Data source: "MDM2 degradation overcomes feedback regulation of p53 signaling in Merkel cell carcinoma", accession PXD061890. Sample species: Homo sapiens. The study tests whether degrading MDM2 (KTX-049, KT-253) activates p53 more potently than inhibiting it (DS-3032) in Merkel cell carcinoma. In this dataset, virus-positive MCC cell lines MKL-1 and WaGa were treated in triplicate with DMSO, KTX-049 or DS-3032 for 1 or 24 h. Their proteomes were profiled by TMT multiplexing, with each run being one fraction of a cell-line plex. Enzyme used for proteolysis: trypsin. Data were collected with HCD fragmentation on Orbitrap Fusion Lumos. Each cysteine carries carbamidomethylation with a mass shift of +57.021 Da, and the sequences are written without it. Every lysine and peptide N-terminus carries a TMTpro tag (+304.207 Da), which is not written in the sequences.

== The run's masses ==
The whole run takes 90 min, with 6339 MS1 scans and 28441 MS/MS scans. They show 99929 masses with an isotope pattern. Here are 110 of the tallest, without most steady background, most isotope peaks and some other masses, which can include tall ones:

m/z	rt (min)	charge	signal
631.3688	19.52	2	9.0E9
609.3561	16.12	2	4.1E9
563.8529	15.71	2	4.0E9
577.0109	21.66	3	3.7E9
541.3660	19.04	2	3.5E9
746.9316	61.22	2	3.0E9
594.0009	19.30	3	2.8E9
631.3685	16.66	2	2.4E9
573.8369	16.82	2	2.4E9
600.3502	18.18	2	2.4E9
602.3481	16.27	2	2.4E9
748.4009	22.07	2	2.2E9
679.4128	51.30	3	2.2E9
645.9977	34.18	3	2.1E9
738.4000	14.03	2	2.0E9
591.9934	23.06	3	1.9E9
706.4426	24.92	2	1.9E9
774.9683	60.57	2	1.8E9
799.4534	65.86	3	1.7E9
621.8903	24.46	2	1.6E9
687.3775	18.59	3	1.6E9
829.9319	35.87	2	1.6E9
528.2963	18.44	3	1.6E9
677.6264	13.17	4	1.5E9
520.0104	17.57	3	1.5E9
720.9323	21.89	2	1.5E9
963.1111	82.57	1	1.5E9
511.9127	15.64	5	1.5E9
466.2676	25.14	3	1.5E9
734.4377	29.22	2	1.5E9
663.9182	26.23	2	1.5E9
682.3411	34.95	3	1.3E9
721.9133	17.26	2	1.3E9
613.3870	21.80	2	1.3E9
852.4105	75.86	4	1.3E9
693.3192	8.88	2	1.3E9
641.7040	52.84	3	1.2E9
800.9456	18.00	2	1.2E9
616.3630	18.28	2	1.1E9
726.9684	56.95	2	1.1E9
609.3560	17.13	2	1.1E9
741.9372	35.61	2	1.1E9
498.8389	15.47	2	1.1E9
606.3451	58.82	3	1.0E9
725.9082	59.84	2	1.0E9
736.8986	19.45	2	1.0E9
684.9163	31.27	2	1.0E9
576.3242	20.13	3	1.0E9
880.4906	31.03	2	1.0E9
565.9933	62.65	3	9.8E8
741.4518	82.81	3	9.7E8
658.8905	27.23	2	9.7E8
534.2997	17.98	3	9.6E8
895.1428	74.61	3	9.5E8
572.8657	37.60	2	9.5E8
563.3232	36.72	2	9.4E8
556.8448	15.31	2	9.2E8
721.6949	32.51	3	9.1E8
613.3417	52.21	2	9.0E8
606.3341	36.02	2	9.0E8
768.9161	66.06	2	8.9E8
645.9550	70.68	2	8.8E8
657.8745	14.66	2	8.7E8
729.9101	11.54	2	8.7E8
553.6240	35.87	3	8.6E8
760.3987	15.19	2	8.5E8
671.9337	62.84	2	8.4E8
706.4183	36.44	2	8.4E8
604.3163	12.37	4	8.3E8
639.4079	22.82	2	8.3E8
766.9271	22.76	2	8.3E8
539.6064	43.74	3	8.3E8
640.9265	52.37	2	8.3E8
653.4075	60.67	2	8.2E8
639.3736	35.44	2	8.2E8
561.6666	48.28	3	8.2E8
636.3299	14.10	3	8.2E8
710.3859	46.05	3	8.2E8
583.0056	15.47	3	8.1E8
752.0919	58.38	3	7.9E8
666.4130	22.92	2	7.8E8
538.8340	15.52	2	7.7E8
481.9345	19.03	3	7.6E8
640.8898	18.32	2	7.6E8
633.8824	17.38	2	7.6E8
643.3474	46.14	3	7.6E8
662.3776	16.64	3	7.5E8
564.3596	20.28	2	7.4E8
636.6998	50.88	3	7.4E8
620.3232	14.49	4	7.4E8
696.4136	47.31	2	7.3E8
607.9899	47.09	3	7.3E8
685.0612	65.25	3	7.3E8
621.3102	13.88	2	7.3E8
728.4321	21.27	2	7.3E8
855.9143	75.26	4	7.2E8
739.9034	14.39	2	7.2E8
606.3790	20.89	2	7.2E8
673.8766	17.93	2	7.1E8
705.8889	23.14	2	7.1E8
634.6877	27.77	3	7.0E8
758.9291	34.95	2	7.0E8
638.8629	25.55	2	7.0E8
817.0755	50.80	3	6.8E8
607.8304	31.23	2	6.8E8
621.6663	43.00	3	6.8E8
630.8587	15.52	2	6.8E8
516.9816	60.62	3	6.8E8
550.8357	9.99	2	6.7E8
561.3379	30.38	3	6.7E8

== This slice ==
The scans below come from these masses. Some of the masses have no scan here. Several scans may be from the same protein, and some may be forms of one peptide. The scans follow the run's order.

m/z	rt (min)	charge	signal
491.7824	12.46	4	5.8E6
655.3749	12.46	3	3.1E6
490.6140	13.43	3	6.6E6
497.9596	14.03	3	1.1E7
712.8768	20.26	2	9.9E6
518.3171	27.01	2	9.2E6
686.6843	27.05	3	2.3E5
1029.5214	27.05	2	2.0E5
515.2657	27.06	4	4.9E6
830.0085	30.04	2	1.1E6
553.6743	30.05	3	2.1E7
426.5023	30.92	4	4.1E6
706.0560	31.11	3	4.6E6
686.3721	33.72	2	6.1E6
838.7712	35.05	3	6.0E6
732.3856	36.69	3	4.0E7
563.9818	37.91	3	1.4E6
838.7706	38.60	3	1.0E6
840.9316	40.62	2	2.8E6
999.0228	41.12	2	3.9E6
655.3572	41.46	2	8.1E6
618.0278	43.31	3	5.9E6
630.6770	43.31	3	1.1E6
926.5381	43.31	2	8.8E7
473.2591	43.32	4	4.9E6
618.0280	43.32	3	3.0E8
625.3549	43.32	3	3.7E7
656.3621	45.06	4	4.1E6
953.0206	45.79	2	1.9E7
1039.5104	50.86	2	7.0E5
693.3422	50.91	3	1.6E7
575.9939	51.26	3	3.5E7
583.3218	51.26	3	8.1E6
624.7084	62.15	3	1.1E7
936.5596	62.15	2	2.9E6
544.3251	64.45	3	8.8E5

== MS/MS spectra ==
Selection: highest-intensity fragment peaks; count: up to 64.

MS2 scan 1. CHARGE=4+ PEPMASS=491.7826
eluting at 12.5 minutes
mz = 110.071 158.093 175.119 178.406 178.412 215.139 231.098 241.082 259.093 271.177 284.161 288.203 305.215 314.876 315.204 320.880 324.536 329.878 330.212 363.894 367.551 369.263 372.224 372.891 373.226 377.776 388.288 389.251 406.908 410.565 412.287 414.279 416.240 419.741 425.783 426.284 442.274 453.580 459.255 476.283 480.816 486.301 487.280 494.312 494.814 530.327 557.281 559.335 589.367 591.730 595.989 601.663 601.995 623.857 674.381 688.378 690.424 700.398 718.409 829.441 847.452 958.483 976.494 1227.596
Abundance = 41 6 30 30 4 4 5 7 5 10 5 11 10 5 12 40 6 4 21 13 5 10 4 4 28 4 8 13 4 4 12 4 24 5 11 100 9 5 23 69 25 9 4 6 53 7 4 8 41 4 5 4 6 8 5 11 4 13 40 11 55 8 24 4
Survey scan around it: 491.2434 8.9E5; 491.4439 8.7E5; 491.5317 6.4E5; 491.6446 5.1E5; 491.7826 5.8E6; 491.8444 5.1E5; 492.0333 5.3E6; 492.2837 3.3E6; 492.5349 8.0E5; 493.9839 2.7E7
Assignment: KNHEEEISTLR
Posterior probability: 99%
Protein: Keratin, type I cytoskeletal 19 (KRT19, P08727) (or a close relative)
Peak annotations: 426.284 [b2^2+] | 476.283 [y4] | 847.452 [y7] | 494.814 [b3^2+] | 110.071 [H immonium] | 589.367 [y5] | 718.409 [y6] | 175.119 [y1] | 373.226 [b4^3+] | 416.240 [b5^3+] | 976.494 [y8] | 459.255 [b6^3+] | 330.212 [b3^3+] | 389.251 [y3] | 700.398 [y6-18] | 688.378 [b6^2+] | 829.441 [y7-18] | 288.203 [y2] | 305.215 [whole tag] | 271.177 [y2-17] | 369.263 [b1^2+] | 486.301 [b3-17^2+] | 559.335 [b4^2+] | 623.857 [b5^2+] | 958.483 [y8-18] | 241.082 [internal EE-18] | 158.093 [y1-17] | 259.093 [internal EE] | 231.098 [internal EE-28] | 487.280 [precursor-18^4+] | 372.224 [y3-17] | 557.281 [y9^2+] | 215.139 [internal TL] | 1227.596 [y10]

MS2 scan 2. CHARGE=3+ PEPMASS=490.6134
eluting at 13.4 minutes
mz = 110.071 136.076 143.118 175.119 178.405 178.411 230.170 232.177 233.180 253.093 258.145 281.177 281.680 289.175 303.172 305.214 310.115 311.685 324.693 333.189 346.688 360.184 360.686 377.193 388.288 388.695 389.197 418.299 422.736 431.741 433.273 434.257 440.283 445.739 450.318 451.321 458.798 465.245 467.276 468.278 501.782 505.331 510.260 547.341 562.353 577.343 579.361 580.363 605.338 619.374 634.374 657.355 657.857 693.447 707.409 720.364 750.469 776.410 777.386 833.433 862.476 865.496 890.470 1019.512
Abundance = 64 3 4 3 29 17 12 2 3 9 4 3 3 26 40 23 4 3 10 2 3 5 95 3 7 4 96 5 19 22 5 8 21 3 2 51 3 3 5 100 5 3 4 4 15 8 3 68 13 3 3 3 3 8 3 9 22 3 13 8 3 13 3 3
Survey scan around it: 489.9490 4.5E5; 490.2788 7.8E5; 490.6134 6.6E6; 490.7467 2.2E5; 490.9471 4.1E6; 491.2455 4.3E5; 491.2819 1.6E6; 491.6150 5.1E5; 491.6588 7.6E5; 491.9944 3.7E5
Assignment: YHDGIEK
Posterior probability: 99%
Protein: Kinetochore protein Nuf2 (NUF2, Q9BZD4)
Peak annotations: 468.278 [b1] | 389.197 [b4^2+] | 360.686 [b3^2+] | 580.363 [y2] | 110.071 [H immonium] | 451.321 [y1] | 303.172 [b2^2+] | 305.214 [whole tag] | 750.469 [y4] | 440.283 [a1] | 562.353 [y2-18] | 865.496 [y5] | 777.386 [b4] | 605.338 [b2] | 720.364 [b3] | 253.093 [internal HD] | 693.447 [y3] | 577.343 [a2] | 501.782 [y6^2+] | 310.115 [internal HDG] | 510.260 [b6^2+] | 862.476 [a5] | 445.739 [b5^2+] | 890.470 [b5] | 281.680 [y2-18^2+] | 1019.512 [b6] | 136.076 [Y immonium]

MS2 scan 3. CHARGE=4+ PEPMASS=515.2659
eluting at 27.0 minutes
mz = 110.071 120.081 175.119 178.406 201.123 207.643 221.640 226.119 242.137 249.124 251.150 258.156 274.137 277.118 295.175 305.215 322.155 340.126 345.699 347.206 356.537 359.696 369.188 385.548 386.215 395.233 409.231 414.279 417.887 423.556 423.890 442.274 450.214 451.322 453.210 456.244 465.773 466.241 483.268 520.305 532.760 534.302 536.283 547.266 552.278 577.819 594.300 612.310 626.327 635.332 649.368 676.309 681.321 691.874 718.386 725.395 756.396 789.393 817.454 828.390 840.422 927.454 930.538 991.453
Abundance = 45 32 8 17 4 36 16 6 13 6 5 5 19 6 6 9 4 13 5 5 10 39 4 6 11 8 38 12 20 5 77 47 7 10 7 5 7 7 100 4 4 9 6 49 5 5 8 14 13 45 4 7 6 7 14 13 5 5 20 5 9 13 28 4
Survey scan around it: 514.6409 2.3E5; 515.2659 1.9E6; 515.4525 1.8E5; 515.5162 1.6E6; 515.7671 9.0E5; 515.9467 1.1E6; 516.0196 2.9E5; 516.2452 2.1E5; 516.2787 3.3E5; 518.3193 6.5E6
Assignment: HFEVLHSDLEPQM(ox)R
Posterior probability: 99%
Protein: G1/S-specific cyclin-E2 (CCNE2, O96020)
Peak annotations: 483.268 [y4-64] | 423.890 [b8^3+] | 547.266 [y4] | 442.274 [b1] | 635.332 [b8^2+] | 110.071 [H immonium] | 359.696 [b3^2+] | 409.231 [b4^2+] | 120.081 [F immonium] | 930.538 [b5] | 817.454 [b4] | 274.137 [y4^2+] | 221.640 [b1^2+] | 718.386 [b3] | 612.310 [y5-64] | 725.395 [y6-64] | 242.137 [y4-64^2+] | 927.454 [y8-64] | 626.327 [b8-18^2+] | 340.126 [internal HSD] | 414.279 [a1] | 386.215 [y3-64] | 356.537 [b6^3+] | 305.215 [whole tag] | 534.302 [b6^2+] | 840.422 [y7-64] | 175.119 [y1] | 465.773 [b5^2+] | 676.309 [y5] | 453.210 [internal LHSD] | 450.214 [y3] | 691.874 [b9^2+] | 277.118 [internal FE] | 249.124 [internal FE-28] | 295.175 [b2^2+] | 385.548 [b7^3+] | 226.119 [internal PQ] | 258.156 [y2-64] | 756.396 [b10^2+] | 251.150 [internal LH] | 789.393 [y6] | 577.819 [b7^2+] | 991.453 [y8] | 322.155 [y2]

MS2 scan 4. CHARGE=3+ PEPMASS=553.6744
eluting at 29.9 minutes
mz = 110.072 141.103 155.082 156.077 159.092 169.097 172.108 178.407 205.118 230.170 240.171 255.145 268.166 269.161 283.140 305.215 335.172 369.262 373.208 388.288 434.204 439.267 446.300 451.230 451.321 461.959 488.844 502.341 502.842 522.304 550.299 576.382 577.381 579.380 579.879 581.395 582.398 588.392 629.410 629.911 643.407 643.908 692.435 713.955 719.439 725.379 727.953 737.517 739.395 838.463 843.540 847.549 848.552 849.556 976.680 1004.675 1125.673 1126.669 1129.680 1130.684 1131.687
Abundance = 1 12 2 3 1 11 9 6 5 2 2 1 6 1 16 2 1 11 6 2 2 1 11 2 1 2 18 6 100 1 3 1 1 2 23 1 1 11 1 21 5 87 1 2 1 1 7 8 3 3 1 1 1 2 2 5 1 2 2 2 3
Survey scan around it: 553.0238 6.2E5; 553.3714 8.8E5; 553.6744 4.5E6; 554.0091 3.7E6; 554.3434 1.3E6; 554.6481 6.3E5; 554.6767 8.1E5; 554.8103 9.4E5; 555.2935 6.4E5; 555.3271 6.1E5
Assignment: KPGLPGQPAVS
Posterior probability: 99%
Protein: Serine--tRNA ligase, mitochondrial (SARS2, Q9NP81)
Peak annotations: 502.842 [b4^2+] | 643.908 [b7^2+] | 579.879 [b6^2+] | 283.140 [internal PGQ] | 141.103 [internal PA-28] | 169.097 [internal PA] | 369.262 [b1^2+] | 446.300 [b3^2+] | 737.517 [b1] | 727.953 [b9^2+] | 373.208 [y4] | 268.166 [internal PGL] | 1004.675 [b4] | 205.118 [y2] | 550.299 [internal PGLPGQ] | 305.215 [whole tag] | 155.082 [internal PG] | 451.230 [internal PGQPA] | 976.680 [a4] | 692.435 [b8^2+] | 719.439 [b9-17^2+]

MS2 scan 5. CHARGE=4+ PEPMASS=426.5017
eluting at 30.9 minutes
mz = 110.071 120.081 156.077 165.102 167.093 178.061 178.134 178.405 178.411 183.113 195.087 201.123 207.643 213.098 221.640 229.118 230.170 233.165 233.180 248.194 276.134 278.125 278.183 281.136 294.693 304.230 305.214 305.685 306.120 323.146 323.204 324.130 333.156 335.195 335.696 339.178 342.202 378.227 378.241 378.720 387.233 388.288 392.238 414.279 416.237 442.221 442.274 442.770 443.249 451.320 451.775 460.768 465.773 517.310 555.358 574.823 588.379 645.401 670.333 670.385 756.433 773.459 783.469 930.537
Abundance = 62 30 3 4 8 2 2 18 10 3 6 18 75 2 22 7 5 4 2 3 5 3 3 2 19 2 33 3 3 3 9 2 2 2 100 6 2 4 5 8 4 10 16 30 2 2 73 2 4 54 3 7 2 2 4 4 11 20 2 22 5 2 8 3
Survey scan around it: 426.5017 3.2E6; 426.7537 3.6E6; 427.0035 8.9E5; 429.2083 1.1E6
Assignment: HLDLFQGHK
Posterior probability: 99%
Protein: Zinc finger protein 711 (ZNF711, Q9Y462)
Peak annotations: 335.696 [b3^2+] | 442.274 [b1] | 110.071 [H immonium] | 451.320 [y1] | 305.214 [whole tag] | 414.279 [a1] | 120.081 [F immonium] | 221.640 [b1^2+] | 670.385 [b3] | 645.401 [y3] | 294.693 [y2^2+] | 201.123 [internal LD-28] | 392.238 [b4^2+] | 588.379 [y2] | 323.204 [y3^2+] | 167.093 [internal GH-28] | 378.720 [y4-17^2+] | 783.469 [b4] | 229.118 [internal LD] | 460.768 [y5^2+] | 195.087 [internal GH] | 276.134 [internal FQ] | 756.433 [y4-17] | 574.823 [y7^2+] | 555.358 [b2] | 387.233 [y4^2+] | 930.537 [b5] | 278.183 [b2^2+] | 323.146 [internal QGH] | 465.773 [b5^2+] | 517.310 [y6^2+] | 773.459 [y4] | 342.202 [internal LDL] | 333.156 [internal FQG]

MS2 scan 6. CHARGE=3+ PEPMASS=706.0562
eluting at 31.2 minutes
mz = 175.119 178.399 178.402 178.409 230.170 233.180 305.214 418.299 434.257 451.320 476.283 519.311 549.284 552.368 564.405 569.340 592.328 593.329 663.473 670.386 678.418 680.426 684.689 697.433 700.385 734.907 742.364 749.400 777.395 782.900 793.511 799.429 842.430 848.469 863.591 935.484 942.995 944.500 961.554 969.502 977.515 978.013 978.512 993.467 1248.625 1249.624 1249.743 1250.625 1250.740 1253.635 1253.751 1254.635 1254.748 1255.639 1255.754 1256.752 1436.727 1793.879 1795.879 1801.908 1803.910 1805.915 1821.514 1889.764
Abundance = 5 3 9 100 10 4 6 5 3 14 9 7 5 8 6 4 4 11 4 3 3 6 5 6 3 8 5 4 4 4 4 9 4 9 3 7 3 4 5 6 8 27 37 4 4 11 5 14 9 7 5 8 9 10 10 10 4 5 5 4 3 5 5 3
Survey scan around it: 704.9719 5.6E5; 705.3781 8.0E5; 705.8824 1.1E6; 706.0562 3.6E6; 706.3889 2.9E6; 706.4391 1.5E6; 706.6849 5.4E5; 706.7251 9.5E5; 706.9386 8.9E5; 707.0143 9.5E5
Assignment: VDEERENFLQTK
Posterior probability: 90%
Protein: Large ribosomal subunit protein uL1m (MRPL1, Q9BYD6)
Peak annotations: 451.320 [y1] | 799.429 [y10^2+] | 552.368 [y2] | 734.907 [y9^2+] | 519.311 [b2] | 680.426 [y3] | 305.214 [whole tag] | 1436.727 [b9] | 749.400 [a4] | 782.900 [b10^2+] | 777.395 [b4] | 793.511 [y4] | 670.386 [y8^2+] | 700.385 [precursor-17^3+]

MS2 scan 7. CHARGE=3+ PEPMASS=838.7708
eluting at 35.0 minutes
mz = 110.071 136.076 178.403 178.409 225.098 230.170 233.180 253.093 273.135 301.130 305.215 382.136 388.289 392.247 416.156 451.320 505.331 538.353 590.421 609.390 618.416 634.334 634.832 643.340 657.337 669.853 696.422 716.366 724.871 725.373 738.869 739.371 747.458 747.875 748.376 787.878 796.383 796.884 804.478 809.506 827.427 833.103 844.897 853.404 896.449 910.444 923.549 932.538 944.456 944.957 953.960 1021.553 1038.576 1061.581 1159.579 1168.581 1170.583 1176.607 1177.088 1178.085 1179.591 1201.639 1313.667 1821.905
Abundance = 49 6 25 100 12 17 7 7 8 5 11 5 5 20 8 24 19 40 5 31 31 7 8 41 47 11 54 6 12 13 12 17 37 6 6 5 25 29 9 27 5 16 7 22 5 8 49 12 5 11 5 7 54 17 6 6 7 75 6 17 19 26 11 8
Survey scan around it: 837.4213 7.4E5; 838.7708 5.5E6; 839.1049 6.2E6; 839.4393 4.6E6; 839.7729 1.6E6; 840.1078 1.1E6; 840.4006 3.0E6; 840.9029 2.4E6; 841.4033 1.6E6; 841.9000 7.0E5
Assignment: SLLEGQEDHYN(deam)NLSASK
Posterior probability: 99%
Protein: Keratin, type I cytoskeletal 19 (KRT19, P08727) (or a close relative)
Peak annotations: 1176.607 [b8] | 696.422 [y4] | 1038.576 [y7] | 923.549 [y6] | 110.071 [H immonium] | 657.337 [b9^2+] | 538.353 [y2] | 747.458 [b4] | 618.416 [b3] | 609.390 [y3] | 796.884 [b11^2+ iso1] | 809.506 [y5] | 1201.639 [y8] | 796.383 [b11^2+] | 451.320 [y1] | 853.404 [b12^2+] | 392.247 [b1] | 505.331 [b2] | 1061.581 [b7] | 739.371 [b10^2+ iso1] | 833.103 [precursor-17^3+] | 225.098 [internal DH-28] | 738.869 [b10^2+] | 932.538 [b6] | 669.853 [y9^2+] | 1313.667 [b9] | 305.215 [whole tag] | 944.957 [b14-17^2+] | 804.478 [b5] | 273.135 [internal HY-28] | 416.156 [internal DHY] | 253.093 [internal DH] | 844.897 [b12-17^2+] | 1021.553 [y7-17] | 1159.579 [b8-17] | 136.076 [Y immonium] | 382.136 [internal EDH] | 590.421 [a3] | 944.456 [b14-18^2+] | 301.130 [internal HY]

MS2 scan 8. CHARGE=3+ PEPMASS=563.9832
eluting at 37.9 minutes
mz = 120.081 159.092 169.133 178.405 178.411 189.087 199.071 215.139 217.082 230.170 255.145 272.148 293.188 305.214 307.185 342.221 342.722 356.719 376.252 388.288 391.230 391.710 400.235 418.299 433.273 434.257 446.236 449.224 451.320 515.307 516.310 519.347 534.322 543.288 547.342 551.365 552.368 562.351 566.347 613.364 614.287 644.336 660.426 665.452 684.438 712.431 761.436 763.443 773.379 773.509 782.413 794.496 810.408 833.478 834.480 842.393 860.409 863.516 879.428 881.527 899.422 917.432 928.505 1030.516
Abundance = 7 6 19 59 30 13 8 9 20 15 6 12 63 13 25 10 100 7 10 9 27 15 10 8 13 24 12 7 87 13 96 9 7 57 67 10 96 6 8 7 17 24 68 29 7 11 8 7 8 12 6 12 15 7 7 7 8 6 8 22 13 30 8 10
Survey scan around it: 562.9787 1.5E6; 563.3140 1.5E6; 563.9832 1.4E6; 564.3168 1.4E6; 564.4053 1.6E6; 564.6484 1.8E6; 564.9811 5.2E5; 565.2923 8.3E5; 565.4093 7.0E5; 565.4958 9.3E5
Assignment: ELILGSETPSSPR
Posterior probability: 99%
Protein: Adrenocortical dysplasia protein homolog (ACD, Q96AP0)
Peak annotations: 660.426 [b3] | 547.342 [b2] | 543.288 [y5] | 917.432 [y9] | 644.336 [y6] | 434.257 [b1] | 305.214 [whole tag] | 899.422 [y9-18] | 773.509 [b4] | 272.148 [y5^2+] | 446.236 [y4] | 1030.516 [y10] | 519.347 [a2] | 773.379 [y7] | 860.409 [y8] | 842.393 [y8-18] | 255.145 [y2-17]

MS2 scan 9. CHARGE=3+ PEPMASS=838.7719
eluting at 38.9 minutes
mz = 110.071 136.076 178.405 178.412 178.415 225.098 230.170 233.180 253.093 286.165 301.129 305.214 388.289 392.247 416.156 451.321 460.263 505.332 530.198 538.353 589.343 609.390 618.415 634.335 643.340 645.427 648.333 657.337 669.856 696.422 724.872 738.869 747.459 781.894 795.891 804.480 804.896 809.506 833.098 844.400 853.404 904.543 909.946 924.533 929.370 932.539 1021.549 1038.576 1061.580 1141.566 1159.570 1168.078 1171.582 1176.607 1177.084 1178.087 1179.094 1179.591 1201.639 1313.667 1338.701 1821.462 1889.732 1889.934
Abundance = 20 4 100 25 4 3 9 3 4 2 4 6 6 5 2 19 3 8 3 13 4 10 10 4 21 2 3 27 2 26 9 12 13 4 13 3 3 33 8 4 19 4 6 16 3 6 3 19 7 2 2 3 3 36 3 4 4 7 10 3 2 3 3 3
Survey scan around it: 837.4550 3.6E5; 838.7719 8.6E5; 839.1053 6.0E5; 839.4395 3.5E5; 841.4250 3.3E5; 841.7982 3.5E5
The same precursor as scan 7, but 4 min later. A modification may sit on another residue here, which would move the fragments between the two sites. The peaks in common include that scan's y1, y2, y3, y4, y5, y7, y8 and y9^2+.
Assignment: SLLEGQEDHYNN(deam)LSASK
Posterior probability: 99%
Protein: Keratin, type I cytoskeletal 19 (KRT19, P08727) (or a close relative)
Peak annotations: 1176.607 [b8] | 809.506 [y5] | 657.337 [b9^2+] | 696.422 [y4] | 110.071 [H immonium] | 853.404 [b12^2+] | 1038.576 [y7] | 451.321 [y1] | 924.533 [y6] | 795.891 [b11^2+] | 538.353 [y2] | 747.459 [b4] | 738.869 [b10^2+] | 618.415 [b3] | 1201.639 [y8] | 609.390 [y3] | 833.098 [precursor-17^3+] | 505.332 [b2] | 1061.580 [b7] | 932.539 [b6] | 305.214 [whole tag] | 909.946 [b13^2+] | 392.247 [b1] | 253.093 [internal DH] | 904.543 [a6] | 301.129 [internal HY] | 136.076 [Y immonium] | 844.400 [b12-18^2+] | 225.098 [internal DH-28] | 804.480 [b5] | 530.198 [internal DHYN] | 648.333 [b9-18^2+] | 1313.667 [b9] | 1021.549 [y7-17] | 669.856 [y9^2+] | 1338.701 [y9] | 416.156 [internal DHY]

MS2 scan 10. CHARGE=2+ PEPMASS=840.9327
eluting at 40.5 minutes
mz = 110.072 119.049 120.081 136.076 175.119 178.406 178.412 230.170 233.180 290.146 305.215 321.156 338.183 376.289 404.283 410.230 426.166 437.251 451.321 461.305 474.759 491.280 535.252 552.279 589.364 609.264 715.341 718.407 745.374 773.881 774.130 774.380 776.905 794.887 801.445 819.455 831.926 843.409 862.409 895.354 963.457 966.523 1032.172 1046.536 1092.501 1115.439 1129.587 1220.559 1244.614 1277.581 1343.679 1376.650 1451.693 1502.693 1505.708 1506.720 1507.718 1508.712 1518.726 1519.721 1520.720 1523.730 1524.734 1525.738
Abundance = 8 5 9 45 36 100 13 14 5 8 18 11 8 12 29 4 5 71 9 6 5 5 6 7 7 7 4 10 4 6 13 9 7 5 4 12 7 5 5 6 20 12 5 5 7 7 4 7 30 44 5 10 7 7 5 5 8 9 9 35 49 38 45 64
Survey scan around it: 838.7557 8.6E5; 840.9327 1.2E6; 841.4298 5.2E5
Assignment: VGQETFYDVYR
Posterior probability: 99%
Protein: Ubiquinol-cytochrome c reductase complex assembly factor 5 (UQCC5, Q8WVI0)
Peak annotations: 437.251 [y3] | 136.076 [Y immonium] | 1277.581 [y10] | 175.119 [y1] | 1244.614 [b8] | 404.283 [b1] | 963.457 [y7] | 305.215 [whole tag] | 819.455 [b5] | 966.523 [b6] | 376.289 [a1] | 321.156 [y2-17] | 718.407 [b4] | 120.081 [F immonium] | 338.183 [y2] | 589.364 [b3] | 552.279 [y4] | 1092.501 [y8] | 1220.559 [y9] | 831.926 [precursor-18^2+] | 535.252 [y4-17] | 461.305 [b2] | 426.166 [internal FYD] | 862.409 [y6] | 1343.679 [b9] | 801.445 [b5-18] | 715.341 [y5] | 1129.587 [b7]

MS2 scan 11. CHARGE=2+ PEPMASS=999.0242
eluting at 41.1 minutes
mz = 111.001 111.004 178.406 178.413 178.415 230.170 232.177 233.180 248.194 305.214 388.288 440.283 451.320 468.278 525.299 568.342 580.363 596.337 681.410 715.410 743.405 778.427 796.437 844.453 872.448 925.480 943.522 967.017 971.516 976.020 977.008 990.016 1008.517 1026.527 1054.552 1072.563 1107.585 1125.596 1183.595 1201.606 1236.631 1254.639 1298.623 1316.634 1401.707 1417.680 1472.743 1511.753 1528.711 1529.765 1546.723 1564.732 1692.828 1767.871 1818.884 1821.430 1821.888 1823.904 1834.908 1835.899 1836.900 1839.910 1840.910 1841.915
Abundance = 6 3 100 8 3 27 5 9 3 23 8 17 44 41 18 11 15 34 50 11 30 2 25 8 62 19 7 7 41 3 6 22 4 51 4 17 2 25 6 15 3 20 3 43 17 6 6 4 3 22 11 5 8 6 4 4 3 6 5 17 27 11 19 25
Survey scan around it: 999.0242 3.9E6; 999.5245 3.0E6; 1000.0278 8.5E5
Assignment: YGAFEVTEDTEK
Posterior probability: 99%
Protein: WD repeat-containing protein 11 (WDR11, Q9BZH6)
Peak annotations: 872.448 [b5] | 1026.527 [y6] | 681.410 [y3] | 451.320 [y1] | 1316.634 [b9] | 971.516 [b6] | 468.278 [b1] | 596.337 [b3] | 743.405 [b4] | 796.437 [y4] | 1125.596 [y7] | 305.214 [whole tag] | 1529.765 [y11] | 990.016 [precursor-18^2+] | 1254.639 [y8] | 925.480 [y5] | 525.299 [b2] | 1072.563 [b7] | 440.283 [a1] | 1401.707 [y9] | 580.363 [y2] | 1201.606 [b8] | 715.410 [a4] | 1546.723 [b11] | 568.342 [a3] | 844.453 [a5] | 943.522 [a6] | 1183.595 [b8-18] | 1472.743 [y10] | 1417.680 [b10] | 1054.552 [b7-18] | 1008.517 [y6-18] | 1511.753 [y11-18] | 1528.711 [b11-18] | 1298.623 [b9-18] | 1236.631 [y8-18] | 778.427 [y4-18] | 1107.585 [y7-18]

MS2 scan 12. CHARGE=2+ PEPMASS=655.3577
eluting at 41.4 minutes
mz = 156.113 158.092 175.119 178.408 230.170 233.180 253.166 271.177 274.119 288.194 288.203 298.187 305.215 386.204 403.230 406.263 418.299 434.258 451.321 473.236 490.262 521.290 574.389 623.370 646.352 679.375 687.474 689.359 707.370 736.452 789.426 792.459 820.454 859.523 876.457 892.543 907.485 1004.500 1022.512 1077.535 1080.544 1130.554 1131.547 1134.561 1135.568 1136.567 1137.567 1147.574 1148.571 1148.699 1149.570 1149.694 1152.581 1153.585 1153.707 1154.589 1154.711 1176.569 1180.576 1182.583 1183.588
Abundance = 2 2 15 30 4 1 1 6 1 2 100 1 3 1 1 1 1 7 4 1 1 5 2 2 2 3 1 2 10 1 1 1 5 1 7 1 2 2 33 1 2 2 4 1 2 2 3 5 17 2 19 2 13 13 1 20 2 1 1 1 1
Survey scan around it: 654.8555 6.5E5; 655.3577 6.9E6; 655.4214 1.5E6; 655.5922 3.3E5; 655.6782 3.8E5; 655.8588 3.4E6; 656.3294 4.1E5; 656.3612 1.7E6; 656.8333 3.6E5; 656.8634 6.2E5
Assignment: ESWISDIR
Posterior probability: 99%
Protein: Isoform 3 of Coronin-7 (CORO7, P57737-3) (or a close relative)
Peak annotations: 288.203 [y2] | 1022.512 [b6] | 175.119 [y1] | 707.370 [b3] | 876.457 [y7] | 434.258 [b1] | 271.177 [y2-17] | 820.454 [b4] | 521.290 [b2] | 679.375 [a3] | 305.215 [whole tag] | 907.485 [b5] | 1004.500 [b6-18] | 646.352 [precursor-18^2+] | 158.092 [y1-17] | 689.359 [b3-18] | 792.459 [a4] | 490.262 [y4] | 789.426 [y6] | 403.230 [y3] | 386.204 [y3-17] | 274.119 [internal SW] | 406.263 [a1] | 473.236 [y4-17]

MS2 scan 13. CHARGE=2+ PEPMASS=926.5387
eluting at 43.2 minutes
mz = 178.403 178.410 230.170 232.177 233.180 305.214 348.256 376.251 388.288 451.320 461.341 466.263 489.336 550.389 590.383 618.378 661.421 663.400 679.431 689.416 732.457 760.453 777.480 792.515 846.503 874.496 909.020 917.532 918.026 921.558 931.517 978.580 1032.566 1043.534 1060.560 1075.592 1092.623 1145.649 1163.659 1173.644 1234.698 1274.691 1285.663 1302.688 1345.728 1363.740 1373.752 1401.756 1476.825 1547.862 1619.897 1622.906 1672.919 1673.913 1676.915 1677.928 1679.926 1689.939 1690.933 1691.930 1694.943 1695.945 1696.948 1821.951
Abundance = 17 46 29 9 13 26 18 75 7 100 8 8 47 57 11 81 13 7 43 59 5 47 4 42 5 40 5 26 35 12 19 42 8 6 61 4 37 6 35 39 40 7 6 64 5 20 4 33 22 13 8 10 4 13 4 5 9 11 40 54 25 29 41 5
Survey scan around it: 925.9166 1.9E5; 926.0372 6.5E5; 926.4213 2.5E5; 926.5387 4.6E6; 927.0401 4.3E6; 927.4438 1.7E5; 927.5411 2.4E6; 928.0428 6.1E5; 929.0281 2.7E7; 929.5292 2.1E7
Assignment: ALEAANGELEVK
Posterior probability: 99%
Protein: Keratin, type I cytoskeletal 19 (KRT19, P08727) (or a close relative)
Peak annotations: 451.320 [y1] | 618.378 [b3] | 376.251 [b1] | 1302.688 [b10] | 1060.560 [b8] | 689.416 [b4] | 550.389 [y2] | 489.336 [b2] | 760.453 [b5] | 679.431 [y3] | 978.580 [y6] | 792.515 [y4] | 1234.698 [y9] | 874.496 [b6] | 1173.644 [b9] | 1092.623 [y7] | 1163.659 [y8] | 918.026 [precursor-17^2+] | 1401.756 [b11] | 305.214 [whole tag] | 917.532 [precursor-18^2+] | 1476.825 [y11] | 1363.740 [y10] | 931.517 [b7] | 348.256 [a1] | 661.421 [y3-18] | 921.558 [y5] | 590.383 [a3] | 1032.566 [a8] | 461.341 [a2] | 1274.691 [a10] | 1145.649 [y8-18] | 1285.663 [b10-17] | 1043.534 [b8-17] | 732.457 [a5] | 1345.728 [y10-18] | 846.503 [a6] | 1075.592 [y7-17] | 1373.752 [a11]

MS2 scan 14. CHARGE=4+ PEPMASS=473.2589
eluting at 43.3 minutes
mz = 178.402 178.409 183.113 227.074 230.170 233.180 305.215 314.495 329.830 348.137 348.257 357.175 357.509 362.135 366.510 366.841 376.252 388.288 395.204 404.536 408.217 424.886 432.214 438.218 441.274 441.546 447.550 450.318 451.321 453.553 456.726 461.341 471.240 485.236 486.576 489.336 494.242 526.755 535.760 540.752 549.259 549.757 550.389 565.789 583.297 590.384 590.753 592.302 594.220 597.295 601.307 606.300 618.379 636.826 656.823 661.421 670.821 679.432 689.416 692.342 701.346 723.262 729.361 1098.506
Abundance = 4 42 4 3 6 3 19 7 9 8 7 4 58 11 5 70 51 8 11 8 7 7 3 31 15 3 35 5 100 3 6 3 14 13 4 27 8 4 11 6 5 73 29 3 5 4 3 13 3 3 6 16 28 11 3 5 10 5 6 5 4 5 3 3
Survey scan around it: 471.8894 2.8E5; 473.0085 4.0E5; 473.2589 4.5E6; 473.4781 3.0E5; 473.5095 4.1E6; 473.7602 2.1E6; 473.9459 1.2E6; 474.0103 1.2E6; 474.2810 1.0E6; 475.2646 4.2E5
Against scan 13, this peptide measures about 37.94 Da heavier. Shared peaks include scan 13's b1, b2, b3, b4, y1, y2 and y3. Moved by the same mass: that scan's b8 to 1098.506.
Assignment: ALEAANGELEVK with a calcium ion in place of two protons (+37.947 Da); the site is not settled
Posterior probability: 90%
Protein: Keratin, type I cytoskeletal 19 (KRT19, P08727) (or a close relative)
Peak annotations: 451.321 [y1] | 376.252 [b1] | 550.389 [y2] | 618.379 [b3] | 489.336 [b2] | 305.215 [whole tag] | 592.302 [y8-18^2+] | 636.826 [y9^2+] | 348.257 [a1] | 601.307 [y8^2+] | 689.416 [b4] | 692.342 [y10-18^2+] | 679.432 [y3] | 661.421 [y3-18] | 701.346 [y10^2+] | 590.384 [a3] | 565.789 [y7^2+] | 461.341 [a2] | 1098.506 [b8]

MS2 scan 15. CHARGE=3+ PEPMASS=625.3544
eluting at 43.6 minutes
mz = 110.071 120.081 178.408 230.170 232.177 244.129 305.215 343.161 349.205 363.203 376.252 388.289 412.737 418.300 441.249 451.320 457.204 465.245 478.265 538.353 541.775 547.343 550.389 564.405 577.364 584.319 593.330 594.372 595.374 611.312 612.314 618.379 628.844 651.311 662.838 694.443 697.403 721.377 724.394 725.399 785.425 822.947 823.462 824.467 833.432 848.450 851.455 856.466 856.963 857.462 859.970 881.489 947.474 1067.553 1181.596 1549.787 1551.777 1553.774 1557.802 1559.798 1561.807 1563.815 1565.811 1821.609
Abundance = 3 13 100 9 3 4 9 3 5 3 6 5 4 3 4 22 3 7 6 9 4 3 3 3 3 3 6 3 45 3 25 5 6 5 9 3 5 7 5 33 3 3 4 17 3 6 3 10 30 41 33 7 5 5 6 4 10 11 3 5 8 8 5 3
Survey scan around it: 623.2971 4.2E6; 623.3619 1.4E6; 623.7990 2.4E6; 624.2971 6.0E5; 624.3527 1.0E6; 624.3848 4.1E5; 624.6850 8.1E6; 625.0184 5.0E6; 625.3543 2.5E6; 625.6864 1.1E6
Assignment: ALEAANGELEVK plus a sodium ion in place of a proton (+21.982 Da), site not determined
Posterior probability: 35%
Protein: Keratin, type I cytoskeletal 19 (KRT19, P08727) (or a close relative), if the peptide is right
Peak annotations: 857.462 [b6-17] | 451.320 [y1] | 305.215 [whole tag] | 628.844 [y9^2+] | 593.330 [y8^2+] | 376.252 [b1] | 618.379 [b3] | 550.389 [y2] | 584.319 [y8-18^2+]

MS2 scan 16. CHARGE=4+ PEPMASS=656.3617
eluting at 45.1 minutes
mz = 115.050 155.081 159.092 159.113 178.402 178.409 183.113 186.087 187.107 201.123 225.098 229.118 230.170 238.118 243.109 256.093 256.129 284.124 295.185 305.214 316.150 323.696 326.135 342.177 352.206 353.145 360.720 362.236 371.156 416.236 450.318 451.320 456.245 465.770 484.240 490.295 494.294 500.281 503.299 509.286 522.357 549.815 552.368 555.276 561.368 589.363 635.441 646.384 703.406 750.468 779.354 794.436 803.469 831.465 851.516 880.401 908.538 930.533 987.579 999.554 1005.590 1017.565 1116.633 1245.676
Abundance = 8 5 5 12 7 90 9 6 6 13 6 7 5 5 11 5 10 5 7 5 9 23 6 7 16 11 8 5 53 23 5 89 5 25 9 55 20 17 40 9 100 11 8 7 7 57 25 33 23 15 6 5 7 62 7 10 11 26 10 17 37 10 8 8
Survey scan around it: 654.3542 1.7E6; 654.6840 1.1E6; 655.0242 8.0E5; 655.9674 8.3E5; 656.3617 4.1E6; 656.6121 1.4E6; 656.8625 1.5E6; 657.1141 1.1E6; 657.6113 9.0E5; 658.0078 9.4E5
Assignment: GQVGGQVSVEVDSAPGTDLAK
Posterior probability: 99%
Protein: Keratin, type I cytoskeletal 19 (KRT19, P08727) (or a close relative)
Peak annotations: 522.357 [y2] | 451.320 [y1] | 831.465 [b6] | 589.363 [b3] | 490.295 [b2] | 371.156 [internal DSAP] | 503.299 [y7^2+] | 1005.590 [y7] | 646.384 [b4] | 930.533 [b7] | 635.441 [y3] | 703.406 [b5] | 494.294 [y7-18^2+] | 999.554 [b8-18] | 750.468 [y4] | 201.123 [internal VE-28] | 159.113 [internal VS-28] | 908.538 [y6] | 243.109 [internal GGQ] | 1017.565 [b8] | 256.129 [internal SAP] | 987.579 [y7-18] | 484.240 [internal PGTDL] | 316.150 [internal SVE] | 1245.676 [b10] | 115.050 [internal GG] | 1116.633 [b9] | 851.516 [y5] | 803.469 [a6] | 555.276 [internal PGTDLA] | 229.118 [internal VE] | 561.368 [a3] | 342.177 [internal QVGG] | 187.107 [internal VS] | 186.087 [internal GQ] | 238.118 [internal SAP-18] | 305.214 [whole tag] | 155.081 [internal PG] | 794.436 [y13-18^2+] | 362.236 [b1]

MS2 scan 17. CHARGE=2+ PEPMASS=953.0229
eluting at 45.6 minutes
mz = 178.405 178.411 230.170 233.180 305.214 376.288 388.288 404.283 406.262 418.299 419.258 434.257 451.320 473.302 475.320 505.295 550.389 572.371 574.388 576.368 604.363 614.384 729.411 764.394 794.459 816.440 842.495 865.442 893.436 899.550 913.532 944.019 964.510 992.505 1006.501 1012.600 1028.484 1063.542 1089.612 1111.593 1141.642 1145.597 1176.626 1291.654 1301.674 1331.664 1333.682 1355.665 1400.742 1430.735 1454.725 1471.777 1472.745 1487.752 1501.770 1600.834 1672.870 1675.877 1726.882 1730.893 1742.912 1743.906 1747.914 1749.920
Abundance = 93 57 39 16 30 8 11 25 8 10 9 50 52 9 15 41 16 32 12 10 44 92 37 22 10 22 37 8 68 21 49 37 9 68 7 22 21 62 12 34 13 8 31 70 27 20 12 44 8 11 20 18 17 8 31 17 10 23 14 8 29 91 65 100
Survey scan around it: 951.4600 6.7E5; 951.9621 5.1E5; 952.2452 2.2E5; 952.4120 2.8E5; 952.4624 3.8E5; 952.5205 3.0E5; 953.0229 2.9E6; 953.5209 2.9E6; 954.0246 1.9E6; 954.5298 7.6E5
Assignment: EAVCEVALDYK
Posterior probability: 99%
Protein: Spectrin beta chain, non-erythrocytic 1 (SPTBN1, Q01082)
Peak annotations: 614.384 [y2] | 1291.654 [b9] | 992.505 [b6] | 893.436 [b5] | 1063.542 [b7] | 451.320 [y1] | 434.257 [b1] | 913.532 [y5] | 604.363 [b3] | 505.295 [b2] | 944.019 [precursor-18^2+] | 842.495 [y4] | 729.411 [y3] | 1176.626 [b8] | 305.214 [whole tag] | 1301.674 [y8] | 1012.600 [y6] | 764.394 [b4] | 1454.725 [b10] | 1471.777 [y10] | 1141.642 [y7] | 576.368 [a3] | 964.510 [a6] | 865.442 [a5] | 1400.742 [y9] | 406.262 [a1]

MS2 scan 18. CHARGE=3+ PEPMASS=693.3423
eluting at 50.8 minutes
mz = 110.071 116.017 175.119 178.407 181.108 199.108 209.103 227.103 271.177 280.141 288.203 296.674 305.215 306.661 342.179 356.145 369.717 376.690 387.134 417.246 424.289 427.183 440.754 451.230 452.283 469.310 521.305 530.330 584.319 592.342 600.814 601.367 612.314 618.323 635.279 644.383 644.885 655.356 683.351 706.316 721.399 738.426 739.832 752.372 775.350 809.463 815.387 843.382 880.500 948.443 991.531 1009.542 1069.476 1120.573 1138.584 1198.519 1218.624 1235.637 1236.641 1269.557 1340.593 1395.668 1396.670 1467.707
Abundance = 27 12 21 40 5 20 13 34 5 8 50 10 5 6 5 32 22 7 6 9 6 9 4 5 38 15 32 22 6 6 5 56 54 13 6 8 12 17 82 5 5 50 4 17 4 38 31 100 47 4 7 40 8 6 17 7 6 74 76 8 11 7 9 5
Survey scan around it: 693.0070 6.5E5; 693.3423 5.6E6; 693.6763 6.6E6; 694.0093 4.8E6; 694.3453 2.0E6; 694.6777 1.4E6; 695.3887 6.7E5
Assignment: FCACPEEAAHALELR
Posterior probability: 99%
Protein: Serine--tRNA ligase, mitochondrial (SARS2, Q9NP81)
Peak annotations: 843.382 [b4] | 683.351 [b3] | 1236.641 [y11 iso1] | 1235.637 [y11] | 601.367 [y5] | 612.314 [b2] | 738.426 [y6] | 288.203 [y2] | 880.500 [y8] | 1009.542 [y9] | 809.463 [y7] | 452.283 [b1] | 227.103 [internal PE] | 356.145 [internal PEE] | 815.387 [a4] | 110.071 [H immonium] | 530.330 [y4] | 369.717 [y6^2+] | 175.119 [y1] | 199.108 [internal PE-28] | 1138.584 [y10] | 655.356 [a3] | 618.323 [y11^2+] | 209.103 [internal AH] | 1340.593 [b9] | 1396.670 [y12 iso1] | 417.246 [y3] | 427.183 [internal PEEA] | 1069.476 [b6] | 280.141 [internal AAH] | 1269.557 [b8] | 1198.519 [b7] | 991.531 [y9-18] | 1395.668 [y12] | 387.134 [internal CPE] | 424.289 [a1] | 635.279 [internal PEEAAH] | 584.319 [a2] | 1120.573 [y10-18] | 181.108 [internal AH-28] | 305.215 [whole tag] | 271.177 [y2-17] | 721.399 [y6-17] | 451.230 [internal HALE] | 440.754 [y8^2+]

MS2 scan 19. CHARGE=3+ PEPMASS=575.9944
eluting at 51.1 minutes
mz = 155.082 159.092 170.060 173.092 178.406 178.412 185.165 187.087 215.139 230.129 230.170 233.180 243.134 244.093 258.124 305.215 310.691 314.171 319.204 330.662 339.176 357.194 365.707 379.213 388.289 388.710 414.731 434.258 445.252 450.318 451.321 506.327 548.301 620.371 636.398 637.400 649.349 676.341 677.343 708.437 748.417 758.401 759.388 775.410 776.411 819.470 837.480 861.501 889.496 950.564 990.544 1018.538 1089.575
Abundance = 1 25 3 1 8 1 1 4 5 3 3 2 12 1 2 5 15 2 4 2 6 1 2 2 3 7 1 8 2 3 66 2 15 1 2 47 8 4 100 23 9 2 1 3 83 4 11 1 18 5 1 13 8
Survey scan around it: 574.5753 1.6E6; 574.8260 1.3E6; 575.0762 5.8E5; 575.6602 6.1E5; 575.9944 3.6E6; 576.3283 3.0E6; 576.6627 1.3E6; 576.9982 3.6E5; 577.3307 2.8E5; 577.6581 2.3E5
Assignment: ENEVLEAWK
Posterior probability: 99%
Protein: Spectrin beta chain, non-erythrocytic 1 (SPTBN1, Q01082)
Peak annotations: 677.343 [b3] | 776.411 [b4] | 451.321 [y1] | 637.400 [y2] | 159.092 [W immonium] | 708.437 [y3] | 889.496 [b5] | 548.301 [b2] | 310.691 [y2-17^2+] | 1018.538 [b6] | 243.134 [internal LE] | 837.480 [y4] | 748.417 [a4] | 434.258 [b1] | 1089.575 [b7] | 649.349 [a3] | 215.139 [internal LE-28] | 950.564 [y5] | 305.215 [whole tag] | 319.204 [y2^2+] | 819.470 [y4-18] | 230.129 [internal AW-28] | 758.401 [b4-18] | 258.124 [internal AW] | 314.171 [internal LEA] | 759.388 [b4-17] | 990.544 [a6] | 244.093 [internal NE] | 861.501 [a5] | 620.371 [y2-17]

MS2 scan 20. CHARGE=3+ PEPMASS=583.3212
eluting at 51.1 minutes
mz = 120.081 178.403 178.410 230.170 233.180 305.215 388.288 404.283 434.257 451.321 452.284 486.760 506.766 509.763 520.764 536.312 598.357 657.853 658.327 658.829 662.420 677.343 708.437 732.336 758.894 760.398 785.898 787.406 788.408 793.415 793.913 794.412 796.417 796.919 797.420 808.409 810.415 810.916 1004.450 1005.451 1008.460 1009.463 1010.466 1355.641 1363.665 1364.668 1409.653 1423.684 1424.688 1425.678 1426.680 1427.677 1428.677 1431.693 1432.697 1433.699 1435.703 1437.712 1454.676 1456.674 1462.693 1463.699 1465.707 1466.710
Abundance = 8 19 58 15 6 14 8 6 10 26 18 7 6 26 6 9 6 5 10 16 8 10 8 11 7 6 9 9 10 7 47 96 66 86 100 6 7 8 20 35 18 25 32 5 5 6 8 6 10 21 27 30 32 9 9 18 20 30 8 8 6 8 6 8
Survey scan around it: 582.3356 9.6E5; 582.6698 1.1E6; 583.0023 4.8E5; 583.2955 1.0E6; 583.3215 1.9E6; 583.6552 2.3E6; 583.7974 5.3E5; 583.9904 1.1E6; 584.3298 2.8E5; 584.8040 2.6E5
Assignment: no confident match

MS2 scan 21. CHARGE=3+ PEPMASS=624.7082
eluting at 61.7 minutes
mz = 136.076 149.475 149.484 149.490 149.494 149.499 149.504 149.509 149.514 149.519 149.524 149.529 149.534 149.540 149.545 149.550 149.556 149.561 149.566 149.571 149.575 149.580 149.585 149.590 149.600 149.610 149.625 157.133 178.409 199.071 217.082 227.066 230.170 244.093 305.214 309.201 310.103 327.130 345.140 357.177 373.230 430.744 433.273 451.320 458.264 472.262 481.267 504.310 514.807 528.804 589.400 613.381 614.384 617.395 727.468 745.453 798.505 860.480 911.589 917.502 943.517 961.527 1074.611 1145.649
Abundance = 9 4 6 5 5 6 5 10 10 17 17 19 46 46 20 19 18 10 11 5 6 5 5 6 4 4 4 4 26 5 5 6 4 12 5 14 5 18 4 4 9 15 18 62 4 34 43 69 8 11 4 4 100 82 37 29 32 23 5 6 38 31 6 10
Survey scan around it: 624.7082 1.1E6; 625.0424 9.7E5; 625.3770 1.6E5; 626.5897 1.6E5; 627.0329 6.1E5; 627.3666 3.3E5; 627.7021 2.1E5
Assignment: QALQDTLALYK
Posterior probability: 99%
Protein: Spectrin beta chain, non-erythrocytic 1 (SPTBN1, Q01082)
Peak annotations: 614.384 [y2] | 617.395 [b3] | 504.310 [b2] | 451.320 [y1] | 943.517 [b6-18] | 727.468 [y3] | 798.505 [y4] | 961.527 [b6] | 745.453 [b4] | 860.480 [b5] | 433.273 [b1] | 327.130 [internal QDT-18] | 244.093 [internal QD] | 1145.649 [b8] | 136.076 [Y immonium] | 1074.611 [b7] | 305.214 [whole tag] | 217.082 [internal DT] | 199.071 [internal DT-18] | 911.589 [y5] | 589.400 [a3] | 357.177 [internal LQD] | 345.140 [internal QDT]

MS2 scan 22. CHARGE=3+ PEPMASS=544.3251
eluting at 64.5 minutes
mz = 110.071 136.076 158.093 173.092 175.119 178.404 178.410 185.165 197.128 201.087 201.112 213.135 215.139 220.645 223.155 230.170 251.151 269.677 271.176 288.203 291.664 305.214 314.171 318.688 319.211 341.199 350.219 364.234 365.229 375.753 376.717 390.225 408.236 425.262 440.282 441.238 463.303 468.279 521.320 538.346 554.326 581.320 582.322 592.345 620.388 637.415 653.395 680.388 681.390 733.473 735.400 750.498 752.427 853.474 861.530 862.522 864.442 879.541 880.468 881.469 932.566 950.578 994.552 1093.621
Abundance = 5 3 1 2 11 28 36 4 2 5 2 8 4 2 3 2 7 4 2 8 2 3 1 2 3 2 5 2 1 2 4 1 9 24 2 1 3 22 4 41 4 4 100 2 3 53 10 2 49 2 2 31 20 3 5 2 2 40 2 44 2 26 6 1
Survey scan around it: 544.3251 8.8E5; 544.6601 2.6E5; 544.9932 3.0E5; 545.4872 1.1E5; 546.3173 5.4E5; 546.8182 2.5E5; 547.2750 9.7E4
Assignment: YNVAEIVIHIR
Posterior probability: 99%
Protein: Kinetochore protein Nuf2 (NUF2, Q9BZD4)
Peak annotations: 582.322 [b2] | 637.415 [y5] | 681.390 [b3] | 881.469 [b5] | 538.346 [y4] | 879.541 [y7] | 750.498 [y6] | 950.578 [y8] | 425.262 [y3] | 468.279 [b1] | 752.427 [b4] | 175.119 [y1] | 653.395 [a3] | 408.236 [y3-17] | 213.135 [y3^2+] | 288.203 [y2] | 251.151 [internal IH] | 994.552 [b6] | 201.087 [internal AE] | 350.219 [internal VIH] | 861.530 [y7-18] | 110.071 [H immonium] | 554.326 [a2] | 521.320 [y4-17] | 269.677 [y4^2+] | 319.211 [y5^2+] | 305.214 [whole tag] | 853.474 [a5] | 223.155 [internal IH-28] | 620.388 [y5-17] | 136.076 [Y immonium] | 463.303 [internal IVIH] | 375.753 [y6^2+] | 862.522 [y7-17] | 932.566 [y8-18] | 864.442 [b5-17] | 271.176 [y2-17] | 173.092 [internal AE-28] | 735.400 [b4-17] | 733.473 [y6-17] | 364.234 [internal IHI] | 1093.621 [b7] | 158.093 [y1-17] | 314.171 [internal AEI]

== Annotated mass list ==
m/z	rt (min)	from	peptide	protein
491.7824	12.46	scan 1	KNHEEEISTLR	KRT19 (or a close relative)
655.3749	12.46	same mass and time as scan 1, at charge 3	KNHEEEISTLR	KRT19 (or a close relative)
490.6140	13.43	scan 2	YHDGIEK	NUF2
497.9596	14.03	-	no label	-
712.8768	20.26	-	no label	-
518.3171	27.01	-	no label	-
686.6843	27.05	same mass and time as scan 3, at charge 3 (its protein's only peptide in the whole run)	HFEVLHSDLEPQM(ox)R	CCNE2 (rests on one peptide)
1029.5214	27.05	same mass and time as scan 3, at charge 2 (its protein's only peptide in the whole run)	HFEVLHSDLEPQM(ox)R	CCNE2 (rests on one peptide)
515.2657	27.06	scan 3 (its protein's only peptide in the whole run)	HFEVLHSDLEPQM(ox)R	CCNE2 (rests on one peptide)
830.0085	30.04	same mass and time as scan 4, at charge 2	KPGLPGQPAVS	SARS2
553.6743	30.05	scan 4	KPGLPGQPAVS	SARS2
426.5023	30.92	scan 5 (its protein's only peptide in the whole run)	HLDLFQGHK	ZNF711 (rests on one peptide)
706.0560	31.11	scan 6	VDEERENFLQTK	MRPL1
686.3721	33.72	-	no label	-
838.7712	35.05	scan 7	SLLEGQEDHYN(deam)NLSASK	KRT19 (or a close relative)
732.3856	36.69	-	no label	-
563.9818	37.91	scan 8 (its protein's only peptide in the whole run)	ELILGSETPSSPR	ACD (rests on one peptide)
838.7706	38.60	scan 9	SLLEGQEDHYNN(deam)LSASK	KRT19 (or a close relative)
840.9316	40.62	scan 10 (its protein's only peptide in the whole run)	VGQETFYDVYR	UQCC5 (rests on one peptide)
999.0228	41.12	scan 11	YGAFEVTEDTEK	WDR11
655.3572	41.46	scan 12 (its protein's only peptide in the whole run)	ESWISDIR	CORO7 (or a close relative) (rests on one peptide)
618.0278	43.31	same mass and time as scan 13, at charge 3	ALEAANGELEVK	KRT19 (or a close relative)
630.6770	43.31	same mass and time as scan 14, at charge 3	ALEAANGELEVK plus a calcium ion in place of two protons (+37.947 Da), site not determined	KRT19 (or a close relative)
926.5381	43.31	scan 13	ALEAANGELEVK	KRT19 (or a close relative)
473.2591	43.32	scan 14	ALEAANGELEVK with a calcium ion in place of two protons (+37.947 Da) (unlocalised)	KRT19 (or a close relative)
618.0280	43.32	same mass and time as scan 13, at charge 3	ALEAANGELEVK	KRT19 (or a close relative)
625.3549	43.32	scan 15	ALEAANGELEVK, carrying a sodium ion in place of a proton (+21.982 Da) at an undetermined site (only a guess)	KRT19 (or a close relative), if the peptide is right
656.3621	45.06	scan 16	GQVGGQVSVEVDSAPGTDLAK	KRT19 (or a close relative)
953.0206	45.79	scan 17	EAVCEVALDYK	SPTBN1
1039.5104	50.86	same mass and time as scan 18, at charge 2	FCACPEEAAHALELR	SARS2
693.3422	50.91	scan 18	FCACPEEAAHALELR	SARS2
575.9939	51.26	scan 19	ENEVLEAWK	SPTBN1
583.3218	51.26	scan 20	no label	-
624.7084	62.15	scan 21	QALQDTLALYK	SPTBN1
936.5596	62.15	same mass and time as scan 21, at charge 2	QALQDTLALYK	SPTBN1
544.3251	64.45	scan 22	YNVAEIVIHIR	NUF2

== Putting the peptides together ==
- Scans 1, 7, 9, 13, 14 and 16: 4 peptides of Keratin, type I cytoskeletal 19 (KRT19, P08727). These scans cover residues 100-111, 216-247 and 382-398 of its 400 residues. Scan 15 may belong here too.
- Scans 2 and 22: 2 peptides of Kinetochore protein Nuf2 (NUF2, Q9BZD4). These scans cover residues 9-19 and 433-439 of its 464 residues.
- Scans 4 and 18: 2 peptides of Serine--tRNA ligase, mitochondrial (SARS2, Q9NP81). These scans cover residues 63-77 and 508-518 of its 518 residues.
- Scans 17, 19 and 21: 3 peptides of Spectrin beta chain, non-erythrocytic 1 (SPTBN1, Q01082). These scans cover residues 843-853, 1886-1894 and 2259-2269 of its 2364 residues.